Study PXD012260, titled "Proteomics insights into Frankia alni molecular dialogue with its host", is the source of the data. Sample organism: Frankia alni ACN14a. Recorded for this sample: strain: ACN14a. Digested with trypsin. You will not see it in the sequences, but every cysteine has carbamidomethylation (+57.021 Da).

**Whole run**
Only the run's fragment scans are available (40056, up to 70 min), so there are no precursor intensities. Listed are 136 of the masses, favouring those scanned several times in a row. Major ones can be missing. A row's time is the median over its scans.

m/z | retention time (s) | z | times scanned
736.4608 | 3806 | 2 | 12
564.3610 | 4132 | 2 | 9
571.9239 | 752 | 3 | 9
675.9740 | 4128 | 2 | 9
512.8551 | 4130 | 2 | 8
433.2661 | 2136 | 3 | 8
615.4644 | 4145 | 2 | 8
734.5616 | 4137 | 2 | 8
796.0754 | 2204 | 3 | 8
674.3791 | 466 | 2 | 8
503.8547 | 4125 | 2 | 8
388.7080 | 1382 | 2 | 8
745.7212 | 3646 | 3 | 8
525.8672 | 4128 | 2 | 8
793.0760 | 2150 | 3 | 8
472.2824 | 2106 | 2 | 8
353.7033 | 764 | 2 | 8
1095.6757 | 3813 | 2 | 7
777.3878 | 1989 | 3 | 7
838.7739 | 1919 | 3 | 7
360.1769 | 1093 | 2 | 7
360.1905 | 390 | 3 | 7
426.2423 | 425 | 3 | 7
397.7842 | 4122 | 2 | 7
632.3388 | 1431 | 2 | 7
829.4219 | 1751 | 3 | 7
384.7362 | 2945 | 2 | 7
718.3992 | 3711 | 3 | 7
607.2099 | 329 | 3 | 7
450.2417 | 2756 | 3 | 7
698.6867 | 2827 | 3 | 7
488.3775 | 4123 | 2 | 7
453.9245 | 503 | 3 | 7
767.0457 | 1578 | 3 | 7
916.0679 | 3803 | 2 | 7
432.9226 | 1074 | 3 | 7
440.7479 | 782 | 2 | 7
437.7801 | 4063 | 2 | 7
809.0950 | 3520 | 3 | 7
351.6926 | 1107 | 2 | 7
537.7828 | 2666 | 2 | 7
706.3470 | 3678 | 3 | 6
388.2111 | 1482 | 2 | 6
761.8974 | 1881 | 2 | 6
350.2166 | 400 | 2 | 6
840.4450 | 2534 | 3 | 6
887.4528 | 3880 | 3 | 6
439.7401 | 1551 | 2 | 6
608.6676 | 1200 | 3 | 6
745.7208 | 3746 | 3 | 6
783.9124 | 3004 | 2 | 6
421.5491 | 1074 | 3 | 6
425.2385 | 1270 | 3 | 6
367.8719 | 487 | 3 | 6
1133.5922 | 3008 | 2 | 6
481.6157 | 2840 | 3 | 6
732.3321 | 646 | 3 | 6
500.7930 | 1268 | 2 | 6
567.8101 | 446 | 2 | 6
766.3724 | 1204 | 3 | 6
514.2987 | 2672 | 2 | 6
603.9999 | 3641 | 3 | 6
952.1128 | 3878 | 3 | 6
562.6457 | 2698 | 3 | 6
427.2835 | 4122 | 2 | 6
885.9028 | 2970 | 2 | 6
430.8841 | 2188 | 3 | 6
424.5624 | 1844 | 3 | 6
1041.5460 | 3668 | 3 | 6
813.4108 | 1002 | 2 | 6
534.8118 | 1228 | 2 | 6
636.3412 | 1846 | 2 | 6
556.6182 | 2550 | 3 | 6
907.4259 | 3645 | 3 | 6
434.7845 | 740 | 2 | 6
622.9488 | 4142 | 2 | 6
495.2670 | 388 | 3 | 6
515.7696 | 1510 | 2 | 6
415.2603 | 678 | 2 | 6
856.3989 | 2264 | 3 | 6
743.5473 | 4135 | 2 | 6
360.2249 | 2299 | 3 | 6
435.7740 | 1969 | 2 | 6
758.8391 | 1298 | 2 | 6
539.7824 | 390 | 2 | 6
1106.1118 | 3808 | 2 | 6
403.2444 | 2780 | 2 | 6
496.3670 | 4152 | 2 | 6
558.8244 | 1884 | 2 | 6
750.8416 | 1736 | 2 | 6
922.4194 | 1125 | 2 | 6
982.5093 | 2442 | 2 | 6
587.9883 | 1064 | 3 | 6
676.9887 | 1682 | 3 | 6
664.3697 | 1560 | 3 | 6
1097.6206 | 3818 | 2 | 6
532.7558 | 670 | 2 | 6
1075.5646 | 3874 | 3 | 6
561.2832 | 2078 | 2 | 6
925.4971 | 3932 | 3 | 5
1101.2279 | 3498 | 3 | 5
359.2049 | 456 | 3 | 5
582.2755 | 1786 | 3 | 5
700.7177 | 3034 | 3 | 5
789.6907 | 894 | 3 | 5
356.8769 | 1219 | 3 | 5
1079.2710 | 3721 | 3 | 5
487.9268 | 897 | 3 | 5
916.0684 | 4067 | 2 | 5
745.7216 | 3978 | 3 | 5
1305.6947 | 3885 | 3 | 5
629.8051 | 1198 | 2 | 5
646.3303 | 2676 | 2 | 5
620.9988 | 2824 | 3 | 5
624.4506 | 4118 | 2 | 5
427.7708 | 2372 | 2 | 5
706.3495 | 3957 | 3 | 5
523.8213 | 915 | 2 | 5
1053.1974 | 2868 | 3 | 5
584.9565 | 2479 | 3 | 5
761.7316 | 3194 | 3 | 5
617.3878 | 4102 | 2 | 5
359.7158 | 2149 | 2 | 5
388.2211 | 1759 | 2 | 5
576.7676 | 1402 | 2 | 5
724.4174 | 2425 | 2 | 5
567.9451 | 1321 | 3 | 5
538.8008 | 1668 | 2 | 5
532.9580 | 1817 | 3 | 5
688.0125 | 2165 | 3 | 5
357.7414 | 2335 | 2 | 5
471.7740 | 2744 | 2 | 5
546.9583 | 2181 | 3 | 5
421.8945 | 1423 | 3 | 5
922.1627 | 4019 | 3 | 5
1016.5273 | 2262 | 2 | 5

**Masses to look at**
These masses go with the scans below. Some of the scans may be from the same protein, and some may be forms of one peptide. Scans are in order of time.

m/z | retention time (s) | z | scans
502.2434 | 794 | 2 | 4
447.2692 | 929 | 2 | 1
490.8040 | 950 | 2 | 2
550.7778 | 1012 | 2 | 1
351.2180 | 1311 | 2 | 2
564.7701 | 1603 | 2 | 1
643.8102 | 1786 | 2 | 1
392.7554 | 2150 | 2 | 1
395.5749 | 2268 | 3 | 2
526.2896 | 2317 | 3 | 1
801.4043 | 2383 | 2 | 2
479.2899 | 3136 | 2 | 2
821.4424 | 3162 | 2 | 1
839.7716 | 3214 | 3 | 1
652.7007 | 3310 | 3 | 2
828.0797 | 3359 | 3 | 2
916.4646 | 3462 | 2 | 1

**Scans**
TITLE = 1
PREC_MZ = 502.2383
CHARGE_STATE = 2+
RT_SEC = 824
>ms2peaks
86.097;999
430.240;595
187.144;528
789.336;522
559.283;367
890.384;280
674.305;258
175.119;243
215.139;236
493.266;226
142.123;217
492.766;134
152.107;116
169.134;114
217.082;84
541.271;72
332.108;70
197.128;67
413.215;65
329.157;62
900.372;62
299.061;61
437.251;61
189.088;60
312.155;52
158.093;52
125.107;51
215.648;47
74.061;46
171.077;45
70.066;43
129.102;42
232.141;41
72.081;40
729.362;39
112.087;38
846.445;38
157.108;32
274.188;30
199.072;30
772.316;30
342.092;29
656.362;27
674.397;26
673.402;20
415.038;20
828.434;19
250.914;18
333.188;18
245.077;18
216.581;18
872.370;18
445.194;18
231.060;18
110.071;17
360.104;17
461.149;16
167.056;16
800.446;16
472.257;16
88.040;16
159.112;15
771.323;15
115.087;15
Peptide: LTDDEPTGR
Confidence: 99%
Labelled peaks: 175.119 -> y1; 232.141 -> y2; 333.188 -> y3; 430.240 -> y4; 559.283 -> y5; 674.305 -> y6; 789.336 -> y7; 890.384 -> y8; 215.139 -> b2; 445.194 -> b4; 157.108 -> y1-H2O; 158.093 -> y1-NH3; 413.215 -> y4-NH3; 541.271 -> y5-H2O; 771.323 -> y7-H2O; 772.316 -> y7-NH3; 872.370 -> y8-H2O; 197.128 -> b2-H2O; 312.155 -> b3-H2O; 187.144 -> a2; 189.088 -> internal-TD-CO; 199.072 -> internal-TD-H2O; 217.082 -> internal-TD; 231.060 -> internal-DD; 245.077 -> internal-DE; 332.108 -> internal-TDD; 342.092 -> internal-DDE-H2O; 360.104 -> internal-DDE; 461.149 -> internal-TDDE; 70.066 -> immonium P; 74.061 -> immonium T; 86.097 -> immonium L/I; 88.040 -> immonium D; 112.087 -> immonium R-NH3

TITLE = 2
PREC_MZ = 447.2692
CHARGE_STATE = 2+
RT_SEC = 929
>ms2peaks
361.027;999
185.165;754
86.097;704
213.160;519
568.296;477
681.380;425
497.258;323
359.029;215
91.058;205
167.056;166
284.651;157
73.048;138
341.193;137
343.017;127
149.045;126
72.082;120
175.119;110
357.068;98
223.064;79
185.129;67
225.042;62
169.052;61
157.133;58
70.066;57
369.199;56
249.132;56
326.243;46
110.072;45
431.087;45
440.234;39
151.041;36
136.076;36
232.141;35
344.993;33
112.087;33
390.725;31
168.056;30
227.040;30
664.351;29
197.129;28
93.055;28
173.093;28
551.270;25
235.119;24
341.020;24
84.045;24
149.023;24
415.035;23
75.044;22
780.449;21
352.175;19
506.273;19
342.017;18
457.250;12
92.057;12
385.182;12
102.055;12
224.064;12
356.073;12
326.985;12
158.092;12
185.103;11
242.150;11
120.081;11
Peptide: IVIAGAHGR
Confidence: 99%
Labelled peaks: 175.119 -> y1; 232.141 -> y2; 369.199 -> y3; 440.234 -> y4; 497.258 -> y5; 249.132 -> y5++; 568.296 -> y6; 284.651 -> y6++; 681.380 -> y7; 341.193 -> y7++; 780.449 -> y8; 390.725 -> y8++; 213.160 -> b2; 326.243 -> b3; 158.092 -> y1-NH3; 352.175 -> y3-NH3; 551.270 -> y6-NH3; 664.351 -> y7-NH3; 185.165 -> a2; 157.133 -> internal-IA-CO; 185.129 -> internal-IA; 242.150 -> internal-IAG; 72.082 -> immonium V; 86.097 -> immonium L/I; 110.072 -> immonium H; 112.087 -> immonium R-NH3

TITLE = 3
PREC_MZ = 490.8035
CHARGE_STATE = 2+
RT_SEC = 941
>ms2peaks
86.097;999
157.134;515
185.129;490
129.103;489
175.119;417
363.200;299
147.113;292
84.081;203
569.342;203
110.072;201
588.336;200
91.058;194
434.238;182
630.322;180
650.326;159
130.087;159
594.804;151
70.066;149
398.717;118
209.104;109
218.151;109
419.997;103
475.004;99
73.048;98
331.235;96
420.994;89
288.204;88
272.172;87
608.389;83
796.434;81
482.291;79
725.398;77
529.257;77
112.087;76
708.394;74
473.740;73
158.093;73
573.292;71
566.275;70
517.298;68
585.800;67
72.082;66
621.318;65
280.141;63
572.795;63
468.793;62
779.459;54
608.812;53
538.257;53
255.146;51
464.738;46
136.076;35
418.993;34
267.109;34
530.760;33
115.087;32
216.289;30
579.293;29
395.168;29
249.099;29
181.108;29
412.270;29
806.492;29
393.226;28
Peptide: ALARPVPTR
Confidence: 95%
Labelled peaks: 175.119 -> y1; 569.342 -> y5; 185.129 -> b2; 412.270 -> b4; 608.389 -> b6; 806.492 -> b8; 158.093 -> y1-NH3; 779.459 -> y7-NH3; 157.134 -> a2; 482.291 -> precursor-NH3++; 70.066 -> immonium P; 72.082 -> immonium V; 86.097 -> immonium L/I; 112.087 -> immonium R-NH3
Probable co-eluting peptide: IAAHAADLAK, charge 2, m/z 490.78; its peaks: 147.113 -> y1; 218.151 -> y2; 331.235 -> y3; 393.226 -> b4; 517.298 -> y5; 588.336 -> y6; 650.326 -> b7; 725.398 -> y7; 796.434 -> y8

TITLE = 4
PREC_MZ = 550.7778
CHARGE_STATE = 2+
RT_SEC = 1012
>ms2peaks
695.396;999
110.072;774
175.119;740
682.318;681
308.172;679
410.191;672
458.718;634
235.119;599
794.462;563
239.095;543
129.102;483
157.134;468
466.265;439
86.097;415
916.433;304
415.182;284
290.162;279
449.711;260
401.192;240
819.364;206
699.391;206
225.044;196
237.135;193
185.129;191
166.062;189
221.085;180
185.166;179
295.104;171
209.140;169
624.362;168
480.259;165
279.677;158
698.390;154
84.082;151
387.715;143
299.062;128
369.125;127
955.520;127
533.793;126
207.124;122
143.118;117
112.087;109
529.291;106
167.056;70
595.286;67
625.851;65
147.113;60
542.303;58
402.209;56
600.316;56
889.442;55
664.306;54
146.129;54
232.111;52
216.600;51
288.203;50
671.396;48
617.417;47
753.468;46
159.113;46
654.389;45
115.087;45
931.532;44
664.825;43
Peptide: ALPHSDYAAR
Confidence: 99%
Labelled peaks: 175.119 -> y1; 480.259 -> y4; 595.286 -> y5; 682.318 -> y6; 410.191 -> y7++; 916.433 -> y8; 458.718 -> y8++; 185.129 -> b2; 664.306 -> y6-H2O; 401.192 -> y7-H2O++; 449.711 -> y8-H2O++; 157.134 -> a2; 86.097 -> immonium L/I; 110.072 -> immonium H; 112.087 -> immonium R-NH3
Probable co-eluting peptide: GLHVAQAHLR, charge 2, m/z 551.32; its peaks: 288.203 -> y2; 308.172 -> b3; 624.362 -> y5; 695.396 -> y6; 794.462 -> y7

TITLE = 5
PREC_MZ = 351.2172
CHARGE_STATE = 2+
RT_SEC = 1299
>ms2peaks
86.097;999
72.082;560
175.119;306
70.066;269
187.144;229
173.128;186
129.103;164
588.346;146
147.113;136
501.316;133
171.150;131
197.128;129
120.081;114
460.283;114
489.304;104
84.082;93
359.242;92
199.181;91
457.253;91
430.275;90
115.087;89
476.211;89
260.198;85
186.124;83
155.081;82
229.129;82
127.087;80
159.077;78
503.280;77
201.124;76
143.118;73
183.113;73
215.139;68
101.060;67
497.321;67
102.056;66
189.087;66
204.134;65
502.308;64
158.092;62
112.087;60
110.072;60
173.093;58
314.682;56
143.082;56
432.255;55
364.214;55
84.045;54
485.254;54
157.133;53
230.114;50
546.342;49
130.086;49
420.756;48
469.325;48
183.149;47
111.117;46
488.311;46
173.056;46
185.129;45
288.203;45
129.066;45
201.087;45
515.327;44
Peptide: LSAALAR
Confidence: 65%
Lower-ranked matches: VTAALAR (15%)
Labelled peaks for the first candidate: 175.119 -> y1; 359.242 -> y3; 430.275 -> y4; 501.316 -> y5; 588.346 -> y6; 201.124 -> b2; 158.092 -> y1-NH3; 229.129 -> y2-NH3; 183.113 -> b2-H2O; 173.128 -> a2; 230.114 -> internal-SAA; 86.097 -> immonium L/I; 112.087 -> immonium R-NH3

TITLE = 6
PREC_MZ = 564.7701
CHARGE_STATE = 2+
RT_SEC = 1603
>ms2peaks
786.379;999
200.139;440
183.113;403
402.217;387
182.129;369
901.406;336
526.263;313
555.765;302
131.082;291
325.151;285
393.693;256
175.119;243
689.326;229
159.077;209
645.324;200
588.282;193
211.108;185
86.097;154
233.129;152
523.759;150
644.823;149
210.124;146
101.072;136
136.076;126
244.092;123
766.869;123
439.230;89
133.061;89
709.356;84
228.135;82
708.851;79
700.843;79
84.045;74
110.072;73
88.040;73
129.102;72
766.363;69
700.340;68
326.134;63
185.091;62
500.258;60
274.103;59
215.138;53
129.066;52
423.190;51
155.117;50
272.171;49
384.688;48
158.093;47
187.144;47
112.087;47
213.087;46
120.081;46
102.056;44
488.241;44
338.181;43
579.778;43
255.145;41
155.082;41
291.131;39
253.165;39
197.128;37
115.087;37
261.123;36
Peptide: QVDPYSTYR
Confidence: 99%
Labelled peaks: 175.119 -> y1; 338.181 -> y2; 439.230 -> y3; 526.263 -> y4; 689.326 -> y5; 786.379 -> y6; 393.693 -> y6++; 901.406 -> y7; 228.135 -> b2; 158.093 -> y1-NH3; 384.688 -> y6-H2O++; 210.124 -> b2-H2O; 211.108 -> b2-NH3; 325.151 -> b3-H2O; 326.134 -> b3-NH3; 423.190 -> b4-NH3; 101.072 -> a1; 200.139 -> a2; 555.765 -> precursor-H2O++; 185.091 -> internal-DP-CO; 213.087 -> internal-DP; 233.129 -> internal-PY-CO; 261.123 -> internal-PY; 84.045 -> immonium Q-NH3; 88.040 -> immonium D; 112.087 -> immonium R-NH3; 136.076 -> immonium Y

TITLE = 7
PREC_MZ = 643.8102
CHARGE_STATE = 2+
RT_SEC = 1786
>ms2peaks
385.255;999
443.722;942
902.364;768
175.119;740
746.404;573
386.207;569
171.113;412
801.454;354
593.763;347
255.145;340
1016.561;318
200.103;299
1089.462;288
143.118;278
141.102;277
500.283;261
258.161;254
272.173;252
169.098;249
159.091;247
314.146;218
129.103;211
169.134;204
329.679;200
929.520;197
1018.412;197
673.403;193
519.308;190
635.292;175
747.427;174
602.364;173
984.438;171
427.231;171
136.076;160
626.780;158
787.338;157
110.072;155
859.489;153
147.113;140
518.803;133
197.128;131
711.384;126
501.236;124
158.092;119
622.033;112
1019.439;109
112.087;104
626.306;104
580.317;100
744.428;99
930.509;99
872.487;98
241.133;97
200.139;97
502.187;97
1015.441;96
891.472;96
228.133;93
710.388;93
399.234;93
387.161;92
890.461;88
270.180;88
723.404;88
Peptide: WVDDRDDLPR
Confidence: 99%
Labelled peaks: 175.119 -> y1; 272.173 -> y2; 385.255 -> y3; 500.283 -> y4; 386.207 -> y6++; 443.722 -> y7++; 501.236 -> y8++; 787.338 -> b6; 902.364 -> b7; 1015.441 -> b8; 158.092 -> y1-NH3; 255.145 -> y2-NH3; 984.438 -> y8-NH3; 258.161 -> a2; 635.292 -> precursor-NH3++; 387.161 -> internal-DDR; 502.187 -> internal-DDRD; 112.087 -> immonium R-NH3; 159.091 -> immonium W
Probable co-eluting peptide: AVVSGAGAAGVAVTR, charge 2, m/z 643.37; its peaks: 171.113 -> b2; 270.180 -> b3; 602.364 -> y6; 673.403 -> y7; 801.454 -> y9; 929.520 -> y11

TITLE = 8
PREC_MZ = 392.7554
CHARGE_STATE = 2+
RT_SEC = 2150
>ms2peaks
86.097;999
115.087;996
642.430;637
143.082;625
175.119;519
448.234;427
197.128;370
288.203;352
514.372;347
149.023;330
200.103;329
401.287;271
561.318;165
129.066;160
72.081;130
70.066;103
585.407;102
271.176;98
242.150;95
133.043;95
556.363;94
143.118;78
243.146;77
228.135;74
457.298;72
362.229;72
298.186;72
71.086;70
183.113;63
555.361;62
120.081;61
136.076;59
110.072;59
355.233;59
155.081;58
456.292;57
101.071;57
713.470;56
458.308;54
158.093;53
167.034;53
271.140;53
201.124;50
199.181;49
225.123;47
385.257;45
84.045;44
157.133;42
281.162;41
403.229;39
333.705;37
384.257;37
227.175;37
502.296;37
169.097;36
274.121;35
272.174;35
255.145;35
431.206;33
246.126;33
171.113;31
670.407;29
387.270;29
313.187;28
Peptide: AAGALLLR
Confidence: 99%
Labelled peaks: 175.119 -> y1; 288.203 -> y2; 401.287 -> y3; 514.372 -> y4; 585.407 -> y5; 642.430 -> y6; 713.470 -> y7; 143.082 -> b2; 200.103 -> b3; 271.140 -> b4; 158.093 -> y1-NH3; 271.176 -> y2-NH3; 384.257 -> y3-NH3; 115.087 -> a2; 243.146 -> a4; 101.071 -> internal-AG-CO; 129.066 -> internal-AG; 199.181 -> internal-LL-CO; 227.175 -> internal-LL; 242.150 -> internal-GAL; 313.187 -> internal-AGAL; 355.233 -> internal-GALL; 86.097 -> immonium L/I

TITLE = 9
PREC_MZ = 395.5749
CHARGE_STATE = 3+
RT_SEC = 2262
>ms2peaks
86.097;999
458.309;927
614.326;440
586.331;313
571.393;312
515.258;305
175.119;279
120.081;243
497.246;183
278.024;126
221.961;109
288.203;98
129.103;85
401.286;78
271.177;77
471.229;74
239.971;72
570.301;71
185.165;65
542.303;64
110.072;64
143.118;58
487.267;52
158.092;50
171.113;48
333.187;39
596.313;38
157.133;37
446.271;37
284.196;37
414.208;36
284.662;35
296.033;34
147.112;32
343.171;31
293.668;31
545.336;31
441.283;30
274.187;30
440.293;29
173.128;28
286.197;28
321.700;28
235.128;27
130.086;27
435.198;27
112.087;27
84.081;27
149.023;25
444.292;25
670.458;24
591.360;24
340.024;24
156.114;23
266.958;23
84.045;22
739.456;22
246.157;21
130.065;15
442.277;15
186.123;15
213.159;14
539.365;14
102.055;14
Peptide: ARDATVIGLIR
Confidence: 99%
Labelled peaks: 175.119 -> y1; 288.203 -> y2; 401.286 -> y3; 458.309 -> y4; 571.393 -> y5; 286.197 -> y5++; 670.458 -> y6; 343.171 -> b3; 414.208 -> b4; 515.258 -> b5; 614.326 -> b6; 158.092 -> y1-NH3; 271.177 -> y2-NH3; 441.283 -> y4-NH3; 497.246 -> b5-H2O; 596.313 -> b6-H2O; 586.331 -> a6; 143.118 -> internal-IG-CO; 171.113 -> internal-IG; 185.165 -> internal-VI-CO; 213.159 -> internal-VI; 284.196 -> internal-IGL; 86.097 -> immonium L/I; 112.087 -> immonium R-NH3

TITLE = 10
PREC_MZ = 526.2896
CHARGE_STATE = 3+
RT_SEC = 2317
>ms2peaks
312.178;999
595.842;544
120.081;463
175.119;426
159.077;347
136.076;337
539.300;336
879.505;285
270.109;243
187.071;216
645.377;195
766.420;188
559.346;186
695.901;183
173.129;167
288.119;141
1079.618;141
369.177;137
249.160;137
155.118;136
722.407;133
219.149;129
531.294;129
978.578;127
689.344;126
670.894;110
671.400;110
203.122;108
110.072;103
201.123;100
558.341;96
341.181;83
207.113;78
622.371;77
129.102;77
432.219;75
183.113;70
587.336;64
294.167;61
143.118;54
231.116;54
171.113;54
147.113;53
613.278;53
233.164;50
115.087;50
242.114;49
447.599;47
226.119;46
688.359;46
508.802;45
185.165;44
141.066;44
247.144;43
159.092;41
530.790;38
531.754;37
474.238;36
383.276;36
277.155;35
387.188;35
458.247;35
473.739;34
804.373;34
Peptide: DATVIGLIRNPDHR
Confidence: 90%
Labelled peaks: 175.119 -> y1; 312.178 -> y2; 539.300 -> y9++; 595.842 -> y10++; 645.377 -> y11++; 695.901 -> y12++; 187.071 -> b2; 288.119 -> b3; 387.188 -> b4; 294.167 -> y2-H2O; 530.790 -> y9-NH3++; 722.407 -> y13-H2O++; 270.109 -> b3-H2O; 369.177 -> b4-H2O; 159.077 -> a2; 143.118 -> internal-IG-CO; 171.113 -> internal-IG; 173.129 -> internal-TV-CO; 183.113 -> internal-TV-H2O; 201.123 -> internal-TV; 383.276 -> internal-LIR; 110.072 -> immonium H

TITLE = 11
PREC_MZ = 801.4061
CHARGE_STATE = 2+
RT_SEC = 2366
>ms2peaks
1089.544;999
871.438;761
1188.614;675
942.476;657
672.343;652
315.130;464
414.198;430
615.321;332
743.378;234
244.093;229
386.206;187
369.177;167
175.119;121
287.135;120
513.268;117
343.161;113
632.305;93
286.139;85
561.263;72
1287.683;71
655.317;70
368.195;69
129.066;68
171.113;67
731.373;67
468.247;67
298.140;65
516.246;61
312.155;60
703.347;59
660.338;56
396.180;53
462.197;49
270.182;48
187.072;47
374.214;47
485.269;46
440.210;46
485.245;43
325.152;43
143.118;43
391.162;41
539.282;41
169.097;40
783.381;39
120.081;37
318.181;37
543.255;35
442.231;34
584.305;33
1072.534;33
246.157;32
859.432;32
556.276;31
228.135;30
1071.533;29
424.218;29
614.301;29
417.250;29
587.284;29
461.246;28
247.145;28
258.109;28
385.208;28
Peptide: GADAVVFAAGAGPGSGAAR
Confidence: 99%
Labelled peaks: 175.119 -> y1; 246.157 -> y2; 374.214 -> y4; 461.246 -> y5; 615.321 -> y7; 672.343 -> y8; 743.378 -> y9; 871.438 -> y11; 942.476 -> y12; 1089.544 -> y13; 1188.614 -> y14; 1287.683 -> y15; 129.066 -> b2; 244.093 -> b3; 315.130 -> b4; 414.198 -> b5; 513.268 -> b6; 660.338 -> b7; 731.373 -> b8; 859.432 -> b10; 655.317 -> y8-NH3; 783.381 -> y10-NH3; 1071.533 -> y13-H2O; 287.135 -> a4; 386.206 -> a5; 485.269 -> a6; 143.118 -> internal-AV-CO; 171.113 -> internal-AV; 187.072 -> internal-AD; 247.145 -> internal-VF; 258.109 -> internal-ADA; 270.182 -> internal-AVV; 286.139 -> internal-DAV; 318.181 -> internal-VFA; 385.208 -> internal-DAVV; 417.250 -> internal-AVVF; 120.081 -> immonium F; 1072.534 -> y13-H2O M+1

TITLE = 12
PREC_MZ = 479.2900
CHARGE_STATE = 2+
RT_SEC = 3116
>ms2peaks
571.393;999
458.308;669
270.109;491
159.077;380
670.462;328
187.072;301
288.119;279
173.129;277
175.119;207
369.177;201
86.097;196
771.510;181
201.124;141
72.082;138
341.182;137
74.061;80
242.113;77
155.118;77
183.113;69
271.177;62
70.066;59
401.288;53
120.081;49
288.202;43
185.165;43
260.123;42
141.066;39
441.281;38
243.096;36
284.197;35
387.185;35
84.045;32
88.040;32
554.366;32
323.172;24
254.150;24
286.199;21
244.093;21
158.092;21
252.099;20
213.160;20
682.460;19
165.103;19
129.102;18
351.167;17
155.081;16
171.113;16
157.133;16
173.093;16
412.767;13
Relative to scan 9, the neutral mass is about 227.14 Da lighter. Shared peaks include that scan's y1, y2, y3, y4, y5, y5++ and y6. Shifted by that mass: scan 9's b4 to 187.072 (b2 here), b5 to 288.119 (b3 here), b6 to 387.185 (b4 here).
Peptide: DATVIGLIR
Confidence: 99%
Labelled peaks: 175.119 -> y1; 288.202 -> y2; 401.288 -> y3; 458.308 -> y4; 571.393 -> y5; 286.199 -> y5++; 670.462 -> y6; 771.510 -> y7; 187.072 -> b2; 288.119 -> b3; 387.185 -> b4; 158.092 -> y1-NH3; 271.177 -> y2-NH3; 441.281 -> y4-NH3; 554.366 -> y5-NH3; 412.767 -> y8-H2O++; 270.109 -> b3-H2O; 369.177 -> b4-H2O; 88.040 -> a1; 159.077 -> a2; 260.123 -> a3; 155.081 -> internal-AT-H2O; 171.113 -> internal-IG; 173.093 -> internal-AT; 173.129 -> internal-TV-CO; 183.113 -> internal-TV-H2O; 185.165 -> internal-VI-CO; 201.124 -> internal-TV; 213.160 -> internal-VI; 284.197 -> internal-IGL; 72.082 -> immonium V; 74.061 -> immonium T; 86.097 -> immonium L/I

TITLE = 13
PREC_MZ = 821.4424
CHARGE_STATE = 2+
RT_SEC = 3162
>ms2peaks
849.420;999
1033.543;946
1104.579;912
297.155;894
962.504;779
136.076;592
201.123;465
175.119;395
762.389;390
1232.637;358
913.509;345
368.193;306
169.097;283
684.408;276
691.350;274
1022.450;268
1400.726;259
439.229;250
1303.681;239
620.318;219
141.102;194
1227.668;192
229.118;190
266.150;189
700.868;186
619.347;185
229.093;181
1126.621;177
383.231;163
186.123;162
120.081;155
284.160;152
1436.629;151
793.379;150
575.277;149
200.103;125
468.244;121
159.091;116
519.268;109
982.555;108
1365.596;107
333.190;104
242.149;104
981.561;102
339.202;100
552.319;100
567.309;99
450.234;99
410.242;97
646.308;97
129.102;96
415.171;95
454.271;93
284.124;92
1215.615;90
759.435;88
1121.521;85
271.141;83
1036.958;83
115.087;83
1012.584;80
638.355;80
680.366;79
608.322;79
Peptide: AGLPAQAALSAATWSAR
Confidence: 99%
Labelled peaks: 175.119 -> y1; 333.190 -> y3; 519.268 -> y4; 620.318 -> y5; 691.350 -> y6; 762.389 -> y7; 849.420 -> y8; 962.504 -> y9; 1033.543 -> y10; 1104.579 -> y11; 1232.637 -> y12; 1303.681 -> y13; 1400.726 -> y14; 700.868 -> y14++; 242.149 -> b3; 339.202 -> b4; 410.242 -> b5; 680.366 -> b8; 1215.615 -> y12-NH3; 141.102 -> internal-PA-CO; 169.097 -> internal-PA; 200.103 -> internal-AQ; 201.123 -> internal-LS; 271.141 -> internal-AQA; 297.155 -> internal-PAQ; 368.193 -> internal-PAQA; 439.229 -> internal-PAQAA; 159.091 -> immonium W
Probable co-eluting peptide: DLYAEADLHADEVGGDFAAEAER, charge 3, m/z 822.04; its peaks: 229.118 -> b2; 575.277 -> y5; 793.379 -> y7; 1022.450 -> y10; 1121.521 -> y11; 1365.596 -> y13; 1436.629 -> y14

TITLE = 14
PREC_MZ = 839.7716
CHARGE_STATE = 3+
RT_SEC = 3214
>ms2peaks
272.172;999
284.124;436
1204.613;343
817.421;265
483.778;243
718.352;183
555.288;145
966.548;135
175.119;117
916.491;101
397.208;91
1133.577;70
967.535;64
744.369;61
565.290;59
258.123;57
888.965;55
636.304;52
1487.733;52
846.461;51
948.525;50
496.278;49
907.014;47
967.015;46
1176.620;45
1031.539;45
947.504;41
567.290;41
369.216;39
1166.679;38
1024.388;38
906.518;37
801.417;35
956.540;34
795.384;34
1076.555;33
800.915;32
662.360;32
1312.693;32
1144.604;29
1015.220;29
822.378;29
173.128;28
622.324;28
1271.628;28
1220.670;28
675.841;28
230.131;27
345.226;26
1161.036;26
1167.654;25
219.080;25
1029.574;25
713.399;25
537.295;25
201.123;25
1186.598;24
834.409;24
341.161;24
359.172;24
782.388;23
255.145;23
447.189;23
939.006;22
Peptide: AWLGHPALTEGAPADLVVYPADPR selected as M+1
Confidence: 99%
Labelled peaks: 175.119 -> y1; 272.172 -> y2; 555.288 -> y5; 718.352 -> y6; 817.421 -> y7; 916.491 -> y8; 1029.574 -> y9; 1144.604 -> y10; 1312.693 -> y12; 258.123 -> b2; 565.290 -> b5; 846.461 -> b8; 947.504 -> b9; 1076.555 -> b10; 1133.577 -> b11; 567.290 -> b11++; 1204.613 -> b12; 1487.733 -> b15; 744.369 -> b15++; 800.915 -> b16++; 255.145 -> y2-NH3; 1186.598 -> b12-H2O; 230.131 -> a2; 537.295 -> a5; 1176.620 -> a12; 284.124 -> internal-PAD; 397.208 -> internal-PADL; 447.189 -> internal-YPAD; 496.278 -> internal-PADLV; 801.417 -> b16++ M+1

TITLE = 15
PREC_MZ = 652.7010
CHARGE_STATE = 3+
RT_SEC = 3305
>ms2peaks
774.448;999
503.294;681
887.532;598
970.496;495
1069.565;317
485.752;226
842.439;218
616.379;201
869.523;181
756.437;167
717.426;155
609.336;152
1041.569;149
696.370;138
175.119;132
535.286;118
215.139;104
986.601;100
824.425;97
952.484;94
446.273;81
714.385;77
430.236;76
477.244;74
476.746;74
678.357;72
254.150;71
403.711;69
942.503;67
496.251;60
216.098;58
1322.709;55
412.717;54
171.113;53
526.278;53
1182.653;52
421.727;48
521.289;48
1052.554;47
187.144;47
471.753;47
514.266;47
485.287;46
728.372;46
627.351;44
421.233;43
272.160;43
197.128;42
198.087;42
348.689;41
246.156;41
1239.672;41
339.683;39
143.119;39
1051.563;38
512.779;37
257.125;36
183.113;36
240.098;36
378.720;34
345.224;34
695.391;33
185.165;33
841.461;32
Peptide: unidentified

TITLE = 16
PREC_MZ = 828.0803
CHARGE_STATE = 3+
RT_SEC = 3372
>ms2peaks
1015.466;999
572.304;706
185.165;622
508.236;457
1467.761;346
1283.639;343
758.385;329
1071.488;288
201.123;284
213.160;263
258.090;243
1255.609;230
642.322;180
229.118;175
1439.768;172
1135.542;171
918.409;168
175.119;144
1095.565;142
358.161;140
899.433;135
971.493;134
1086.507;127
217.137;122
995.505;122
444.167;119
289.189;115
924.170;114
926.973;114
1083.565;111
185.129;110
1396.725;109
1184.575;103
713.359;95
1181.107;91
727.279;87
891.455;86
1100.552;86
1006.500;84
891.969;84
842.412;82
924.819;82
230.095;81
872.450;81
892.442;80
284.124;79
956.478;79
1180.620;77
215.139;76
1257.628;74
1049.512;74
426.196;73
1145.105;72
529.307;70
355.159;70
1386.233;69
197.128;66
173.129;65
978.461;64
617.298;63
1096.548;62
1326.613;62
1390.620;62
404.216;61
Peptide: LVGDWIDRGVGDLAPCWPADAAK
Confidence: 99%
Labelled peaks: 289.189 -> y3; 404.216 -> y4; 572.304 -> y6; 758.385 -> y7; 918.409 -> y8; 1015.466 -> y9; 508.236 -> y9++; 1086.507 -> y10; 842.412 -> y16++; 956.478 -> y18++; 1049.512 -> y19++; 1135.542 -> y21++; 213.160 -> b2; 1283.639 -> b12; 642.322 -> b12++; 1396.725 -> b13; 1467.761 -> b14; 201.123 -> y2-NH3; 995.505 -> b9-NH3; 185.165 -> a2; 1439.768 -> a14; 185.129 -> internal-LA; 229.118 -> internal-ID; 230.095 -> internal-PC-CO; 258.090 -> internal-PC; 284.124 -> internal-PAD; 355.159 -> internal-PADA; 426.196 -> internal-PADAA; 444.167 -> internal-PCW

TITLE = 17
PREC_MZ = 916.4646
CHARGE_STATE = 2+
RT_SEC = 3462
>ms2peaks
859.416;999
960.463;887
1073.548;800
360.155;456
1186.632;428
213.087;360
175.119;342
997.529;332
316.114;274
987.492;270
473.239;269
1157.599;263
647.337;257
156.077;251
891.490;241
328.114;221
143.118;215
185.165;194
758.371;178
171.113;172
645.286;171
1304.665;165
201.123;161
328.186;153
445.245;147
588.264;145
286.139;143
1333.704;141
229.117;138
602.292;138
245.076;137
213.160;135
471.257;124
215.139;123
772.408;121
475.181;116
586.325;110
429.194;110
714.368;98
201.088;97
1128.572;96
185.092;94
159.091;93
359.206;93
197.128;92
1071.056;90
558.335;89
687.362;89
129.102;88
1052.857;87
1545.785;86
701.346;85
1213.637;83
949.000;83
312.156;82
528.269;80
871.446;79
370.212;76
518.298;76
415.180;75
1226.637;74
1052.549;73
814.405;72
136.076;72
Peptide: GIDPDFLLTPDEITER selected as M+1
Confidence: 99%
Labelled peaks: 175.119 -> y1; 518.298 -> y4; 647.337 -> y5; 859.416 -> y7; 960.463 -> y8; 1073.548 -> y9; 1186.632 -> y10; 1333.704 -> y11; 1545.785 -> y13; 171.113 -> b2; 286.139 -> b3; 645.286 -> b6; 758.371 -> b7; 528.269 -> y9-H2O++; 143.118 -> a2; 185.092 -> internal-DP-CO; 197.128 -> internal-LT-H2O; 201.123 -> internal-ID-CO; 213.087 -> internal-DP; 215.139 -> internal-LT; 229.117 -> internal-ID; 245.076 -> internal-DE; 328.114 -> internal-DPD; 360.155 -> internal-PDF; 473.239 -> internal-PDFL; 475.181 -> internal-DPDF; 586.325 -> internal-PDFLL

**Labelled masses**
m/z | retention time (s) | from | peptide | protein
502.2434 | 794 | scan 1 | LTDDEPTGR | NAD(P)-binding domain-containing protein (Q0RHV5)
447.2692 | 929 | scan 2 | IVIAGAHGR | NAD(P)-binding domain-containing protein (Q0RHV5)
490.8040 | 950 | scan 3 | ALARPVPTR | Cytochrome P450 (Q0RI24)
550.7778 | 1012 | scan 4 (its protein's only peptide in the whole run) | ALPHSDYAAR | Hydrolase (Q0RGK1) (rests on one peptide)
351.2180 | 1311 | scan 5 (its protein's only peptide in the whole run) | LSAALAR (uncertain) | LysM domain-containing protein (Q0RR53), if the peptide is right (rests on one peptide)
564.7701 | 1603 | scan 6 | QVDPYSTYR | Cytochrome P450 (Q0RI24)
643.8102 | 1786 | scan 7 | WVDDRDDLPR | Amidohydrolase-related domain-containing protein (Q0RE42)
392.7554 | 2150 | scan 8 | AAGALLLR | Amidohydrolase-related domain-containing protein (Q0RE42)
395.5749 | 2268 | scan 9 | ARDATVIGLIR | NAD(P)-binding domain-containing protein (Q0RHV5)
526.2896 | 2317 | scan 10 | DATVIGLIRNPDHR | NAD(P)-binding domain-containing protein (Q0RHV5)
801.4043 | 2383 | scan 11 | GADAVVFAAGAGPGSGAAR | NAD(P)-binding domain-containing protein (Q0RHV5)
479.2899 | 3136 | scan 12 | DATVIGLIR | NAD(P)-binding domain-containing protein (Q0RHV5)
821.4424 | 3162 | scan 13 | AGLPAQAALSAATWSAR | Amidohydrolase-related domain-containing protein (Q0RE42)
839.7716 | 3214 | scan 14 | AWLGHPALTEGAPADLVVYPADPR selected as M+1 | Amidohydrolase-related domain-containing protein (Q0RE42)
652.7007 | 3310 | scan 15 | unlabelled | -
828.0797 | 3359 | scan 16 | LVGDWIDRGVGDLAPCWPADAAK | Amidohydrolase-related domain-containing protein (Q0RE42)
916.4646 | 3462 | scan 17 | GIDPDFLLTPDEITER selected as M+1 | Cytochrome P450 (Q0RI24)

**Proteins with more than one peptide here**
- Scans 1, 2, 9, 10, 11 and 12: 6 peptides of NAD(P)-binding domain-containing protein (FRAAL4276, Q0RHV5). These scans cover residues 3-11, 22-37, 66-84 and 157-165 of its 219 residues.
- Scans 3, 6 and 17: 3 peptides of Cytochrome P450 (FRAAL4206, Q0RI24). These scans cover residues 26-34, 147-155 and 181-196 of its 417 residues.
- Scans 7, 8, 13, 14 and 16: 5 peptides of Amidohydrolase-related domain-containing protein (FRAAL5637, Q0RE42). These scans cover residues 83-90, 100-109, 153-175 and 304-344 of its 365 residues.